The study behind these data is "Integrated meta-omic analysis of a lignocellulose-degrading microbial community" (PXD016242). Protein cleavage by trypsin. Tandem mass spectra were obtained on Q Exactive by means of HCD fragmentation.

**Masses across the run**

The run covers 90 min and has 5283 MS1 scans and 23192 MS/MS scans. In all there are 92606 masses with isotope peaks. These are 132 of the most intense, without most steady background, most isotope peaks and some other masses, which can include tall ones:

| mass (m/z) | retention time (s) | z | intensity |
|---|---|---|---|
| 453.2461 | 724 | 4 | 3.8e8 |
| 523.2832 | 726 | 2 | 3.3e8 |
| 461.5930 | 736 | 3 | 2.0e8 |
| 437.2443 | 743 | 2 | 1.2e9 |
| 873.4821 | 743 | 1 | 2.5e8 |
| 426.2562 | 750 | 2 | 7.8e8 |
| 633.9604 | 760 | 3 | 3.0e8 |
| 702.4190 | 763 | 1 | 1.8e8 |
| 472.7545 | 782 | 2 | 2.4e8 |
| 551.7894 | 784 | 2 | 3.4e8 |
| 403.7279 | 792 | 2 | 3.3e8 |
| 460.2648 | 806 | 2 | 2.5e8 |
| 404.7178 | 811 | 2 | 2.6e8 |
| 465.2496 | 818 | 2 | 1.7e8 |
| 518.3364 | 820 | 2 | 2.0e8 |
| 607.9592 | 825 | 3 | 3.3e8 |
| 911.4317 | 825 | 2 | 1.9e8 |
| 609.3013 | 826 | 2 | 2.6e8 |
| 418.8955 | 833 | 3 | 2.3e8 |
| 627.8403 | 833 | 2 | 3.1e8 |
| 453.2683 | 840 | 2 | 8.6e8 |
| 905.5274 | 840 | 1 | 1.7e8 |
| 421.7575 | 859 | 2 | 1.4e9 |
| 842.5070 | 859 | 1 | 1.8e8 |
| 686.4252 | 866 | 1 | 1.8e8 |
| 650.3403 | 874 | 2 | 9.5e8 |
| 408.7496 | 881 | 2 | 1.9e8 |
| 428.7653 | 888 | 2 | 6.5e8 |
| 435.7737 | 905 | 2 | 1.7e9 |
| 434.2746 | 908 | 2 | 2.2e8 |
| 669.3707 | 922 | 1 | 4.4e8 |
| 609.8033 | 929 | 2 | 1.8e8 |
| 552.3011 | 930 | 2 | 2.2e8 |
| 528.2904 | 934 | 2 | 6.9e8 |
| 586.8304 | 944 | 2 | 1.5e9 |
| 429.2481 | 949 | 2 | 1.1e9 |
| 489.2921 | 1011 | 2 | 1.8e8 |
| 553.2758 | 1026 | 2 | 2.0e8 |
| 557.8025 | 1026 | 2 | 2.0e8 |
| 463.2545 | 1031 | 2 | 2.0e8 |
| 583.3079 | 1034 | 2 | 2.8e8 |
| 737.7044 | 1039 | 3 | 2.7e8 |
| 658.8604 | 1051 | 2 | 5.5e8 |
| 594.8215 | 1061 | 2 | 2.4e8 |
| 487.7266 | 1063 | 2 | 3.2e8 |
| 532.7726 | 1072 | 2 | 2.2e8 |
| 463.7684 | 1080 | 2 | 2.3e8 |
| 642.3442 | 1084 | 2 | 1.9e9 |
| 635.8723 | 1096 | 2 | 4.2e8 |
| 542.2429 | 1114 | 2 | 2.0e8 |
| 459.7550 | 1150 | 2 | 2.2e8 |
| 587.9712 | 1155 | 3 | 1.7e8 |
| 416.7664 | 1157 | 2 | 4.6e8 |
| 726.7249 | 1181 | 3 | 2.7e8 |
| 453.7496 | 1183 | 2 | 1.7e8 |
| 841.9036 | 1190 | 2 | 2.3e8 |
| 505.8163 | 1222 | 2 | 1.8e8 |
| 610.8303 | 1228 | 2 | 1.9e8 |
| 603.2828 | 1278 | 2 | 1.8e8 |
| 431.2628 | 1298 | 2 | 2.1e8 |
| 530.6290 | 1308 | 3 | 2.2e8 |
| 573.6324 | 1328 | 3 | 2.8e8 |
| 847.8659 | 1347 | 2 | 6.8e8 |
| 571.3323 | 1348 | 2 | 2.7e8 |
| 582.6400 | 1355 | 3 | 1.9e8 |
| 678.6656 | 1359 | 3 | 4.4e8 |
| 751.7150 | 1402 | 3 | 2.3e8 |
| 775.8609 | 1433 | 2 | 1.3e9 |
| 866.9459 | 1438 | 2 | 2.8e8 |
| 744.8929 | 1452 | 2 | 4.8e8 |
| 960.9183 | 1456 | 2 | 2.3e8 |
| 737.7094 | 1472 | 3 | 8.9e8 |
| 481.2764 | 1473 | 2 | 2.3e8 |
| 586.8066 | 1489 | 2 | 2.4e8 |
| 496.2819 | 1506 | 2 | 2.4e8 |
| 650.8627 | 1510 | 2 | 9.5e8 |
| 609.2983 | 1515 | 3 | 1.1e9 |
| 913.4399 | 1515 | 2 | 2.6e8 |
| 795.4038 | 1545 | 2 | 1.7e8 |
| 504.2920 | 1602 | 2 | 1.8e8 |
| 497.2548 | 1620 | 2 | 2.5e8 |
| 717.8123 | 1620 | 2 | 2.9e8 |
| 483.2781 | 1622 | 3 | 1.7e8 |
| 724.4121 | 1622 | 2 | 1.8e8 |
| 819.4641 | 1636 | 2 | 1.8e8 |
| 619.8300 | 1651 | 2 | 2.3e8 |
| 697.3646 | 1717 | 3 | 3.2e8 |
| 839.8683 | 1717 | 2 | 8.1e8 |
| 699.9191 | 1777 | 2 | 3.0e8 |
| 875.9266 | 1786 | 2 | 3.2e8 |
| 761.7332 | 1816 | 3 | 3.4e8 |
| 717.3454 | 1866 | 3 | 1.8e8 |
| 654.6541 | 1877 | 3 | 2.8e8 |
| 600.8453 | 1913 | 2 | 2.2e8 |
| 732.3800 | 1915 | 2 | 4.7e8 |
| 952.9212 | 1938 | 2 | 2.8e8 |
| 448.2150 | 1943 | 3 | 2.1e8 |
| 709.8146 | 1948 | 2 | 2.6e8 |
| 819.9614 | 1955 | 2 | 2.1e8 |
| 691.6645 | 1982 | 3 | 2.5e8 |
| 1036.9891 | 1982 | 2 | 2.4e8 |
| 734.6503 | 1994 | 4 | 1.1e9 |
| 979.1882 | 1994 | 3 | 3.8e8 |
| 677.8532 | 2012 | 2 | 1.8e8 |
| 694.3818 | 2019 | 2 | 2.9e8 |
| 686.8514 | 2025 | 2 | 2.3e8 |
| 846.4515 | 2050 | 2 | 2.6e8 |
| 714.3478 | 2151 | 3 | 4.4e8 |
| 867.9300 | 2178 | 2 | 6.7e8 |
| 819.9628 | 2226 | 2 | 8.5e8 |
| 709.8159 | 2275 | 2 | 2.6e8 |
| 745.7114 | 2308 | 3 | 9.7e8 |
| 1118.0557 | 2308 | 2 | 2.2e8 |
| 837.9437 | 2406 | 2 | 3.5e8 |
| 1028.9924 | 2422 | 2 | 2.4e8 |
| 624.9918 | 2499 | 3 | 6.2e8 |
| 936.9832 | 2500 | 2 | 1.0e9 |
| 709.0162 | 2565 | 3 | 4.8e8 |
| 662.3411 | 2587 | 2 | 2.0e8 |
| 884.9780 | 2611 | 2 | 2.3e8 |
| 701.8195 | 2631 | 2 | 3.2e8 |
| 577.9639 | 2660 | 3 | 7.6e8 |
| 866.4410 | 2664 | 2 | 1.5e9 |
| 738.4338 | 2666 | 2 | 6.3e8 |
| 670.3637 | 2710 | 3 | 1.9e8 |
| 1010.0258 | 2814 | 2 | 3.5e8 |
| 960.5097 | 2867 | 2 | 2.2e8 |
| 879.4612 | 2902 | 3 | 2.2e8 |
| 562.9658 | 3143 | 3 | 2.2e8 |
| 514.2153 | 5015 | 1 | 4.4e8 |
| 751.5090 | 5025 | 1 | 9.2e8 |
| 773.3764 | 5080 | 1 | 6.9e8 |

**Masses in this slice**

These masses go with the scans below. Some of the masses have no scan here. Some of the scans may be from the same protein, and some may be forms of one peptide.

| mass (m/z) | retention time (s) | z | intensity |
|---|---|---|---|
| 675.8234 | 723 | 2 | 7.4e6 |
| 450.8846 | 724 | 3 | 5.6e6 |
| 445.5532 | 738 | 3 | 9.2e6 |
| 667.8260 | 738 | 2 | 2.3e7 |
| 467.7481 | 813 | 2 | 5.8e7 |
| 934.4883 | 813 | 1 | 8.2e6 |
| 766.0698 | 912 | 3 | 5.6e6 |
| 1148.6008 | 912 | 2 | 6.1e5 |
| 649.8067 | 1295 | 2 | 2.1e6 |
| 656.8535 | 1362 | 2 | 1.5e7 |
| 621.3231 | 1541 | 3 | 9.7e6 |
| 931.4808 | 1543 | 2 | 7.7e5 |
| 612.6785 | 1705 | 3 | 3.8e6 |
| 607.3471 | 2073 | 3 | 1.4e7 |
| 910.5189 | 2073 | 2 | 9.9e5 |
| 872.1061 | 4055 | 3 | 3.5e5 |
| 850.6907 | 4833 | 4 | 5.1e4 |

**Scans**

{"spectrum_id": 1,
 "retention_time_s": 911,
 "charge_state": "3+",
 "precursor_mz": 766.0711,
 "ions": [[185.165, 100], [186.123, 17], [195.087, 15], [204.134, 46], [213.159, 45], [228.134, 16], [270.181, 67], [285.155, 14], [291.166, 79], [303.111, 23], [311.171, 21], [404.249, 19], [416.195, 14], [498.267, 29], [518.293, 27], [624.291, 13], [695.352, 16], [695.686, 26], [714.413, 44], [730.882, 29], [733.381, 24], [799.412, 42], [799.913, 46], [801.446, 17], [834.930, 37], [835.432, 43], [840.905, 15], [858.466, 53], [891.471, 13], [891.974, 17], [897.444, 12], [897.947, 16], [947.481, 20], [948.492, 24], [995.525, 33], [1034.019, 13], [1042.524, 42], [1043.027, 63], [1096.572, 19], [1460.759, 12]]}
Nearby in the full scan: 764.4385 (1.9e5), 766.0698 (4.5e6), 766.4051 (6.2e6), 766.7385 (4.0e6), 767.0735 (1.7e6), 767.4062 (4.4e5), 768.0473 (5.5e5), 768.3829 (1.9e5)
First choice: VLGMNLAHGGHLTHGSPVNISGK
Confidence: 99%
Protein: Serine hydroxymethyltransferase (glyA, F4LR98, Tepidanaerobacter acetatoxydans)
Peak assignments: 185.165 = a(2), 186.123 = y(2)-18, 195.087 = int HG, 204.134 = y(2), 213.159 = b(2), 228.134 = int NL, 270.181 = b(3), 291.166 = y(3), 303.111 = int GMN, 311.171 = int PVN, 404.249 = y(4), 416.195 = int LGMN, 498.267 = y(10)^2, 518.293 = y(5), 695.352 = y(21)^3, 695.686 = y(21)^3+i, 714.413 = y(7), 730.882 = y(15)^2, 799.412 = y(16)^2, 799.913 = y(16)^2+i, 801.446 = y(8), 834.930 = y(17)^2, 835.432 = y(17)^2+i, 858.466 = y(9), 891.471 = y(18)^2, 891.974 = y(18)^2+i, 948.492 = y(19)^2, 995.525 = y(10), 1034.019 = y(21)-17^2, 1042.524 = y(21)^2, 1043.027 = y(21)^2+i, 1096.572 = y(11), 1460.759 = y(15)

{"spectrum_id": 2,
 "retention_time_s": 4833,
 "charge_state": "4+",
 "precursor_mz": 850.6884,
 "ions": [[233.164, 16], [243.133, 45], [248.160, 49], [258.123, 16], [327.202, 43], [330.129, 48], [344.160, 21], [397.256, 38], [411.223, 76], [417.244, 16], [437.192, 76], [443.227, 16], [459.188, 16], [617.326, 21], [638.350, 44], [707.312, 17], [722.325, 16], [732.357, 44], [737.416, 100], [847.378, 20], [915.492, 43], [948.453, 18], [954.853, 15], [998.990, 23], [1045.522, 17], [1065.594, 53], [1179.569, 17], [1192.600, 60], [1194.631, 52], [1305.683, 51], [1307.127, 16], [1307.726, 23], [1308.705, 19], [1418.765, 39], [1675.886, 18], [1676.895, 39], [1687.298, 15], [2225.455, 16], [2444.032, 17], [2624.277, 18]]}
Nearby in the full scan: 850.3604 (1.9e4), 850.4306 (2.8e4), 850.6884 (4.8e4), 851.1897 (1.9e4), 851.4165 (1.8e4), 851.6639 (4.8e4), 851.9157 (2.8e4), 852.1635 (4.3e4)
First choice: IGGSGYWVYTGLGAVLEWALLNYFIEEHLK picked at isotope +1
Confidence: 60%
Protein: Serine--tRNA ligase (serS2, L7VKN3, Thermoclostridium stercorarium), if the peptide is right
Peak assignments: 397.256 = y(3), 915.492 = y(7), 1192.600 = y(9), 1305.683 = y(10), 1418.765 = y(11), 1675.886 = y(13), 1676.895 = y(13)+i

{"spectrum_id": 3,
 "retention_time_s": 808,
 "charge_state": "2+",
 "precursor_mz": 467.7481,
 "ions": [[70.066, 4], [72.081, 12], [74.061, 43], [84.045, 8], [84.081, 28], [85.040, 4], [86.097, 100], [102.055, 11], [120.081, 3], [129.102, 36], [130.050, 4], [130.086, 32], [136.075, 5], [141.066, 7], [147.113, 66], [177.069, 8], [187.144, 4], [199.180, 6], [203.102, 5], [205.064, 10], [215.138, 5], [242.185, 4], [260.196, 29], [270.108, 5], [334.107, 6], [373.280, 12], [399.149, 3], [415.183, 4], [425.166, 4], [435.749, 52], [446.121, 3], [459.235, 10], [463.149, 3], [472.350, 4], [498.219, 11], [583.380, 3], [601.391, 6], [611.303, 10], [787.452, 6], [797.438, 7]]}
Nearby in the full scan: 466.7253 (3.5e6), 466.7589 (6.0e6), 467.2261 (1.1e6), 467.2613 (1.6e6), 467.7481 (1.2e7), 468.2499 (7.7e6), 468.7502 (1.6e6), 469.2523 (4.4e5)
First choice: M[Oxidation]GEEVILK
Confidence: 99%
Protein: Biotin and thiamin synthesis associated (Cthe_0654, A3DD60, Acetivibrio thermocellus)
Peak assignments: 72.081 = imm. V, 84.045 = imm. E-18, 84.081 = imm. K-17, 86.097 = imm. L/I, 102.055 = imm. E, 129.102 = y(1)-18, 130.086 = y(1)-17, 141.066 = b(2)-64, 147.113 = y(1), 177.069 = a(2), 205.064 = b(2), 242.185 = y(2)-18, 260.196 = y(2), 270.108 = b(3)-64, 334.107 = b(3), 373.280 = y(3), 399.149 = b(4)-64, 415.183 = int GEEV, 435.749 = p-64^2, 459.235 = p-17^2, 463.149 = b(4), 472.350 = y(4), 498.219 = b(5)-64, 583.380 = y(5)-18, 601.391 = y(5), 611.303 = b(6)-64, 787.452 = y(7)

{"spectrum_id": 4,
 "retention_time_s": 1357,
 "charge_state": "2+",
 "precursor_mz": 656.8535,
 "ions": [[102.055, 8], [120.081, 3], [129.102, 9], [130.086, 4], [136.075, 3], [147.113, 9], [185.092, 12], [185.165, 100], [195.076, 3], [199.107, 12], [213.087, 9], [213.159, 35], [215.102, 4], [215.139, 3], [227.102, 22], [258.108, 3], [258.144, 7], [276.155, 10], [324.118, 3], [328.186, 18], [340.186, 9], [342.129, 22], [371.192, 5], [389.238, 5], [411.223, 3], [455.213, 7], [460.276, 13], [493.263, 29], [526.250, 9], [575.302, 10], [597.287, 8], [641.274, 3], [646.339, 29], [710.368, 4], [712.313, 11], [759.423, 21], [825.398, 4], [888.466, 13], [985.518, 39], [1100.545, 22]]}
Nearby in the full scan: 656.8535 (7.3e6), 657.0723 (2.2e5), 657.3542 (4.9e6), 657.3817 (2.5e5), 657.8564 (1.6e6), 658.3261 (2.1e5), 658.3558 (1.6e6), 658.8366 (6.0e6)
First choice: LVDPEIADAIEK
Confidence: 99%
Protein: Serine hydroxymethyltransferase (glyA, F4LR98, Tepidanaerobacter acetatoxydans)
Peak assignments: 102.055 = imm. E, 129.102 = y(1)-18, 130.086 = y(1)-17, 147.113 = y(1), 185.092 = int DP-28, 185.165 = a(2), 199.107 = int PE-28, 213.087 = int DP, 213.159 = b(2), 215.102 = int VD, 227.102 = int PE, 258.108 = int ADA, 258.144 = y(2)-18, 276.155 = y(2), 324.118 = int DPE-18, 328.186 = b(3), 340.186 = int PEI, 342.129 = int DPE, 371.192 = int IADA, 389.238 = y(3), 411.223 = int PEIA, 455.213 = int DPEI, 460.276 = y(4), 493.263 = y(9)^2, 526.250 = int PEIAD, 575.302 = y(5), 597.287 = int PEIADA, 646.339 = y(6), 759.423 = y(7), 888.466 = y(8), 985.518 = y(9), 1100.545 = y(10)

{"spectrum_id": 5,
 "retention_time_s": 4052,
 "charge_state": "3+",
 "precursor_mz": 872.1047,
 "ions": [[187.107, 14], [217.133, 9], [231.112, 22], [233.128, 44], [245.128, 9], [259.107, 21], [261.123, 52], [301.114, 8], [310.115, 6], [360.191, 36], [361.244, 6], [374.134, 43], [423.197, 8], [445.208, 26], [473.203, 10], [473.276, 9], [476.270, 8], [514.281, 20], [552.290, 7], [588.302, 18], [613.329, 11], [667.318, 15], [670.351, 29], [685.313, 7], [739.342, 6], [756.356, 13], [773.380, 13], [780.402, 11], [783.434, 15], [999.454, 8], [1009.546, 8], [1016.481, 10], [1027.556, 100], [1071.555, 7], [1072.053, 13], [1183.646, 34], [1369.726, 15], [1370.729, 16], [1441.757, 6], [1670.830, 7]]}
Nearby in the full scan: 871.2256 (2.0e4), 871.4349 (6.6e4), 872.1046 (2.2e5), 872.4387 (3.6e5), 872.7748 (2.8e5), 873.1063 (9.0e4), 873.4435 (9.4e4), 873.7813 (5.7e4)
First choice: unassigned

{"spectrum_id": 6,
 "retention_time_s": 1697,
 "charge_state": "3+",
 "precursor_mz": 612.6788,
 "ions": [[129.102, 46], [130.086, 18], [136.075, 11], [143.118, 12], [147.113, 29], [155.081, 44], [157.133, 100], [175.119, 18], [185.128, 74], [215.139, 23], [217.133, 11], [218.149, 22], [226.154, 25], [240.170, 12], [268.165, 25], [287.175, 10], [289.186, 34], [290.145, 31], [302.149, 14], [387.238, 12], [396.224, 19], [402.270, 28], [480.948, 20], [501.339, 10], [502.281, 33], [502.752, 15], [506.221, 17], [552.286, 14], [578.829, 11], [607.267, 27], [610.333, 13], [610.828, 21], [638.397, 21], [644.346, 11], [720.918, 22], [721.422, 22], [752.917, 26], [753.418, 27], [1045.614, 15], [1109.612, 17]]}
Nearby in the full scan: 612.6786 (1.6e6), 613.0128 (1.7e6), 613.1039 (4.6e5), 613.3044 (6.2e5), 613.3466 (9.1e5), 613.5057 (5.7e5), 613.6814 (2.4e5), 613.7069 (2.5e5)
First choice: AIFPGIQGGPLM[Oxidation]HVIAAK
Confidence: 99%
Protein: Serine hydroxymethyltransferase (glyA, F4LR98, Tepidanaerobacter acetatoxydans)
Peak assignments: 129.102 = y(1)-18, 130.086 = y(1)-17, 147.113 = y(1), 155.081 = int PG, 157.133 = a(2), 185.128 = b(2), 218.149 = y(2), 268.165 = int PGI, 289.186 = y(3), 302.149 = int FPG, 396.224 = int PGIQ, 402.270 = y(4), 501.339 = y(5), 502.281 = y(15)^3, 610.828 = y(12)-17^2, 638.397 = y(6), 720.918 = y(15)-64^2, 721.422 = y(15)-64^2+i, 752.917 = y(15)^2, 753.418 = y(15)^2+i, 1045.614 = y(11)-64, 1109.612 = y(11)

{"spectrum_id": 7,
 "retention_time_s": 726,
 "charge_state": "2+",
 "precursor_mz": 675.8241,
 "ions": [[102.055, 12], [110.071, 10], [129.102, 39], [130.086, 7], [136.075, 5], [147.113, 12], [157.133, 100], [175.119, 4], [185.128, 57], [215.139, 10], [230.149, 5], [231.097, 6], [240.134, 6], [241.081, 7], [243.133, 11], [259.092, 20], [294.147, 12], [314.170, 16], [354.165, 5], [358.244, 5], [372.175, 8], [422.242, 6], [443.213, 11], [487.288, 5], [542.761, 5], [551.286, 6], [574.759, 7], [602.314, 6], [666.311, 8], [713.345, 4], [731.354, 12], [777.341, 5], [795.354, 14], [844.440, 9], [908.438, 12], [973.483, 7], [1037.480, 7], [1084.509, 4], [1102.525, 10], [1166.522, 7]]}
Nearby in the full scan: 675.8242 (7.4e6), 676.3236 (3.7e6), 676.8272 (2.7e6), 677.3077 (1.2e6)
First choice: ALEEIEDEKM[Oxidation]K
Confidence: 99%
Protein: Biotin and thiamin synthesis associated (Cthe_0654, A3DD60, Acetivibrio thermocellus)
Peak assignments: 102.055 = imm. E, 129.102 = y(1)-18, 130.086 = y(1)-17, 147.113 = y(1), 157.133 = a(2), 185.128 = b(2), 215.139 = int LE-28, 230.149 = y(2)-64, 231.097 = int EE-28, 241.081 = int EE-18, 243.133 = int LE, 259.092 = int EE, 294.147 = y(2), 314.170 = b(3), 354.165 = int LEE-18, 358.244 = y(3)-64, 372.175 = int LEE, 422.242 = y(3), 443.213 = b(4), 487.288 = y(4)-64, 551.286 = y(4), 574.759 = y(9)-18^2, 602.314 = y(5)-64, 666.311 = y(5), 731.354 = y(6)-64, 777.341 = y(6)-18, 795.354 = y(6), 844.440 = y(7)-64, 908.438 = y(7), 973.483 = y(8)-64, 1037.480 = y(8), 1102.525 = y(9)-64, 1166.522 = y(9)

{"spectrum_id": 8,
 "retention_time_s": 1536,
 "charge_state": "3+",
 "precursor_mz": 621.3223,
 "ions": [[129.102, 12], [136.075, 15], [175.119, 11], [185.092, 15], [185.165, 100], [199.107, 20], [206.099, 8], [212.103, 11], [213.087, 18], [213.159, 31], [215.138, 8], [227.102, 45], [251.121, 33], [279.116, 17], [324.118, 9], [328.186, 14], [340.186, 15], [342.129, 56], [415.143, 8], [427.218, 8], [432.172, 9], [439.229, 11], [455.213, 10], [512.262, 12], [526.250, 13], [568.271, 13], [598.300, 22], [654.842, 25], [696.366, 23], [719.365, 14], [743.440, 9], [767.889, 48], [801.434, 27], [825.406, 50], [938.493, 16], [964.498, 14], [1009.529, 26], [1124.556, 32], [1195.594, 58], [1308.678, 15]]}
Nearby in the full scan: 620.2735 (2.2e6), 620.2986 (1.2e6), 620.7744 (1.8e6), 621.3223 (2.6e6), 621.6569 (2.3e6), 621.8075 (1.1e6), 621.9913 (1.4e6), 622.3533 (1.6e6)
Against scan 4, this peptide measures about 549.25 Da heavier. Shared peaks include scan 4's b(2) and b(3). Moved by the same mass: scan 4's y(1) to 696.366 (y(5) here), y(2) to 825.406 (y(6) here), y(3) to 938.493 (y(7) here), y(4) to 1009.529 (y(8) here), y(5) to 1124.556 (y(9) here).
First choice: LVDPEIADAIEKETYR
Confidence: 99%
Protein: Serine hydroxymethyltransferase (glyA, F4LR98, Tepidanaerobacter acetatoxydans)
Peak assignments: 136.075 = imm. Y, 175.119 = y(1), 185.092 = int DP-28, 185.165 = a(2), 199.107 = int PE-28, 213.087 = int DP, 213.159 = b(2), 227.102 = int PE, 324.118 = int DPE-18, 328.186 = b(3), 340.186 = int PEI, 342.129 = int DPE, 439.229 = y(3), 455.213 = int DPEI, 512.262 = y(13)^3, 526.250 = int PEIAD, 568.271 = y(4), 598.300 = y(10)^2, 654.842 = y(11)^2, 696.366 = y(5), 719.365 = y(12)^2, 767.889 = y(13)^2, 825.406 = y(6), 938.493 = y(7), 1009.529 = y(8), 1124.556 = y(9), 1195.594 = y(10), 1308.678 = y(11)

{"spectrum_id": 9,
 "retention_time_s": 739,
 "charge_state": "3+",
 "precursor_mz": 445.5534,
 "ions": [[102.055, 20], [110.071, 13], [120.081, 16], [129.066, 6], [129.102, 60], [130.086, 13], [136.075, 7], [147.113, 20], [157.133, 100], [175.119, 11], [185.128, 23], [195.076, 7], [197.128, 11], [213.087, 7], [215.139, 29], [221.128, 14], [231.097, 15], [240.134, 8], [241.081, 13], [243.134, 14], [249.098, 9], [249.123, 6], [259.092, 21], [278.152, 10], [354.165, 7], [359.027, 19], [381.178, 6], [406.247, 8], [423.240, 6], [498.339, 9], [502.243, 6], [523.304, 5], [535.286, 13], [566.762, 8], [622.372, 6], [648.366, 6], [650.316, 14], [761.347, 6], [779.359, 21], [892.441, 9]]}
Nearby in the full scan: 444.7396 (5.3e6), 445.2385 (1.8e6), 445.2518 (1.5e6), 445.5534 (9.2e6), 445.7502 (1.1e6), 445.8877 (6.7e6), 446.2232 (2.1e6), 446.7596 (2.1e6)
Against scan 7, the neutral mass is about 16.00 Da lighter. The peaks in common include scan 7's b(2) and y(1). Moved by the same mass: scan 7's y(2) to 278.152, y(3) to 406.247, y(4) to 535.286, y(5) to 650.316, y(6) to 779.359.
First choice: ALEEIEDEKMK
Confidence: 99%
Protein: Biotin and thiamin synthesis associated (Cthe_0654, A3DD60, Acetivibrio thermocellus)
Peak assignments: 102.055 = imm. E, 129.102 = y(1)-18, 130.086 = y(1)-17, 147.113 = y(1), 157.133 = a(2), 185.128 = b(2), 215.139 = int LE-28, 231.097 = int EE-28, 241.081 = int EE-18, 243.134 = int LE, 259.092 = int EE, 278.152 = y(2), 381.178 = y(6)-18^2, 406.247 = y(3), 502.243 = y(8)-18^2, 535.286 = y(4), 566.762 = y(9)-18^2, 650.316 = y(5), 761.347 = y(6)-18, 779.359 = y(6), 892.441 = y(7)

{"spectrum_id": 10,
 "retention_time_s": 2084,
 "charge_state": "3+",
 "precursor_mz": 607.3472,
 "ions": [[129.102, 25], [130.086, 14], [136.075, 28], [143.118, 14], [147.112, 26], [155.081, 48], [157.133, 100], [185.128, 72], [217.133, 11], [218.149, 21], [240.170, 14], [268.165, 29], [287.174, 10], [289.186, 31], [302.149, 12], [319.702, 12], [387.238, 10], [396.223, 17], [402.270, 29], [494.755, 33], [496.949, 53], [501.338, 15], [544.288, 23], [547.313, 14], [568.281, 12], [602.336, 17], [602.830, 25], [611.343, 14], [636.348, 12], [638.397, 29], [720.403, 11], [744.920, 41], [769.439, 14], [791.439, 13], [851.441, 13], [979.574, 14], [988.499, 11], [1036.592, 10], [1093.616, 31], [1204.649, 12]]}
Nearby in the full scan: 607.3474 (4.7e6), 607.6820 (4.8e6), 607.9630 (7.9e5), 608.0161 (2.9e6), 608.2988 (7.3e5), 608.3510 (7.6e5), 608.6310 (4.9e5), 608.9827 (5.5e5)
Relative to scan 6, the neutral mass is about 15.99 Da lighter. Shared peaks include scan 6's b(2), y(1), y(2), y(3), y(4), y(5) and y(6). Shifted by that mass, divided by the ion's charge: that scan's y(11) to 1093.616, y(15)^2 to 744.920, y(15)^3 to 496.949.
First choice: AIFPGIQGGPLMHVIAAK
Confidence: 99%
Protein: Serine hydroxymethyltransferase (glyA, F4LR98, Tepidanaerobacter acetatoxydans)
Peak assignments: 129.102 = y(1)-18, 130.086 = y(1)-17, 147.112 = y(1), 155.081 = int PG, 157.133 = a(2), 185.128 = b(2), 218.149 = y(2), 268.165 = int PGI, 289.186 = y(3), 302.149 = int FPG, 319.702 = y(6)^2, 396.223 = int PGIQ, 402.270 = y(4), 496.949 = y(15)^3, 501.338 = y(5), 547.313 = y(11)^2, 602.830 = y(12)-17^2, 611.343 = y(12)^2, 638.397 = y(6), 744.920 = y(15)^2, 769.439 = y(7), 979.574 = y(9), 1036.592 = y(10), 1093.616 = y(11), 1204.649 = y(12)-17

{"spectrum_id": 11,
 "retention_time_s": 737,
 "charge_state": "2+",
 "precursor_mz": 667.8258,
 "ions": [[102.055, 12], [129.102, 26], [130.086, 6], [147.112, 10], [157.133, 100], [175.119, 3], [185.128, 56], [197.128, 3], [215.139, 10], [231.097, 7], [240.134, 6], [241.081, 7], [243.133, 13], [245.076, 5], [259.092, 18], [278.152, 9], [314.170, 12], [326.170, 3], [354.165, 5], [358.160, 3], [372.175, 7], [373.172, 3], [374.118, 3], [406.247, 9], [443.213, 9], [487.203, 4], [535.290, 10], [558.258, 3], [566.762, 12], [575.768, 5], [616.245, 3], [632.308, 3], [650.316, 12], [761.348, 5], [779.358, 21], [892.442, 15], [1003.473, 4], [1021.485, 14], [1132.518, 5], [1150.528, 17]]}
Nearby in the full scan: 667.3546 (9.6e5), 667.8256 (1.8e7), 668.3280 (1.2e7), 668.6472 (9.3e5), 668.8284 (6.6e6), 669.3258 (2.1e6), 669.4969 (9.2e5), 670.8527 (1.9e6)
The same neutral mass as scan 9, at another charge and at about the same time. The peaks in common include scan 9's b(2), y(1), y(2), y(3), y(4), y(5), y(6) and y(7).
First choice: ALEEIEDEKMK
Confidence: 90%
Protein: Biotin and thiamin synthesis associated (Cthe_0654, A3DD60, Acetivibrio thermocellus)
Peak assignments: 102.055 = imm. E, 129.102 = y(1)-18, 130.086 = y(1)-17, 147.112 = y(1), 157.133 = a(2), 185.128 = b(2), 215.139 = int LE-28, 231.097 = int EE-28, 241.081 = int EE-18, 243.133 = int LE, 245.076 = int ED, 259.092 = int EE, 278.152 = y(2), 314.170 = b(3), 354.165 = int LEE-18, 358.160 = int IED, 372.175 = int LEE, 373.172 = int DEK, 374.118 = int EDE, 406.247 = y(3), 443.213 = b(4), 487.203 = int EIED, 535.290 = y(4), 566.762 = y(9)-18^2, 575.768 = y(9)^2, 632.308 = y(10)^2, 650.316 = y(5), 761.348 = y(6)-18, 779.358 = y(6), 892.442 = y(7), 1003.473 = y(8)-18, 1021.485 = y(8), 1132.518 = y(9)-18, 1150.528 = y(9)

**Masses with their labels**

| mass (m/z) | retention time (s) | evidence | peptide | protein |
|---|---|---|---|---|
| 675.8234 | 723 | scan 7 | ALEEIEDEKM[Oxidation]K | Biotin and thiamin synthesis associated (A3DD60) |
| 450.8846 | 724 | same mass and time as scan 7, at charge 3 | ALEEIEDEKM[Oxidation]K | Biotin and thiamin synthesis associated (A3DD60) |
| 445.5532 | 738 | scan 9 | ALEEIEDEKMK | Biotin and thiamin synthesis associated (A3DD60) |
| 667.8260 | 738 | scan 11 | ALEEIEDEKMK | Biotin and thiamin synthesis associated (A3DD60) |
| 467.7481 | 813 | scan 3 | M[Oxidation]GEEVILK | Biotin and thiamin synthesis associated (A3DD60) |
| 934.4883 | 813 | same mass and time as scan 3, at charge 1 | M[Oxidation]GEEVILK | Biotin and thiamin synthesis associated (A3DD60) |
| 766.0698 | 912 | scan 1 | VLGMNLAHGGHLTHGSPVNISGK | glyA |
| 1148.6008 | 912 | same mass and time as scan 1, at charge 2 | VLGMNLAHGGHLTHGSPVNISGK | glyA |
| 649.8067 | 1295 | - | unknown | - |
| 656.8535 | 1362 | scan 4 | LVDPEIADAIEK | glyA |
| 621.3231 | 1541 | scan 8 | LVDPEIADAIEKETYR | glyA |
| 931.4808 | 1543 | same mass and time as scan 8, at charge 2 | LVDPEIADAIEKETYR | glyA |
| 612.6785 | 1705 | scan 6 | AIFPGIQGGPLM[Oxidation]HVIAAK | glyA |
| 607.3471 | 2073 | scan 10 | AIFPGIQGGPLMHVIAAK | glyA |
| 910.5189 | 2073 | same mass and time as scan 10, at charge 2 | AIFPGIQGGPLMHVIAAK | glyA |
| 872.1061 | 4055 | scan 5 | unknown | - |
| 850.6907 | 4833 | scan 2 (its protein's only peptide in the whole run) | IGGSGYWVYTGLGAVLEWALLNYFIEEHLK picked at isotope +1 (uncertain) | serS2, if the peptide is right (rests on one peptide) |

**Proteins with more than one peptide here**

- Scans 1, 4, 6, 8 and 10: 4 peptides of Serine hydroxymethyltransferase (glyA, F4LR98, Tepidanaerobacter acetatoxydans). These scans cover residues 6-21, 112-134 and 249-266 of its 412 residues.
- Scans 3, 7, 9 and 11: 2 peptides of Biotin and thiamin synthesis associated (Cthe_0654, A3DD60, Acetivibrio thermocellus). These scans cover residues 421-439 of its 458 residues.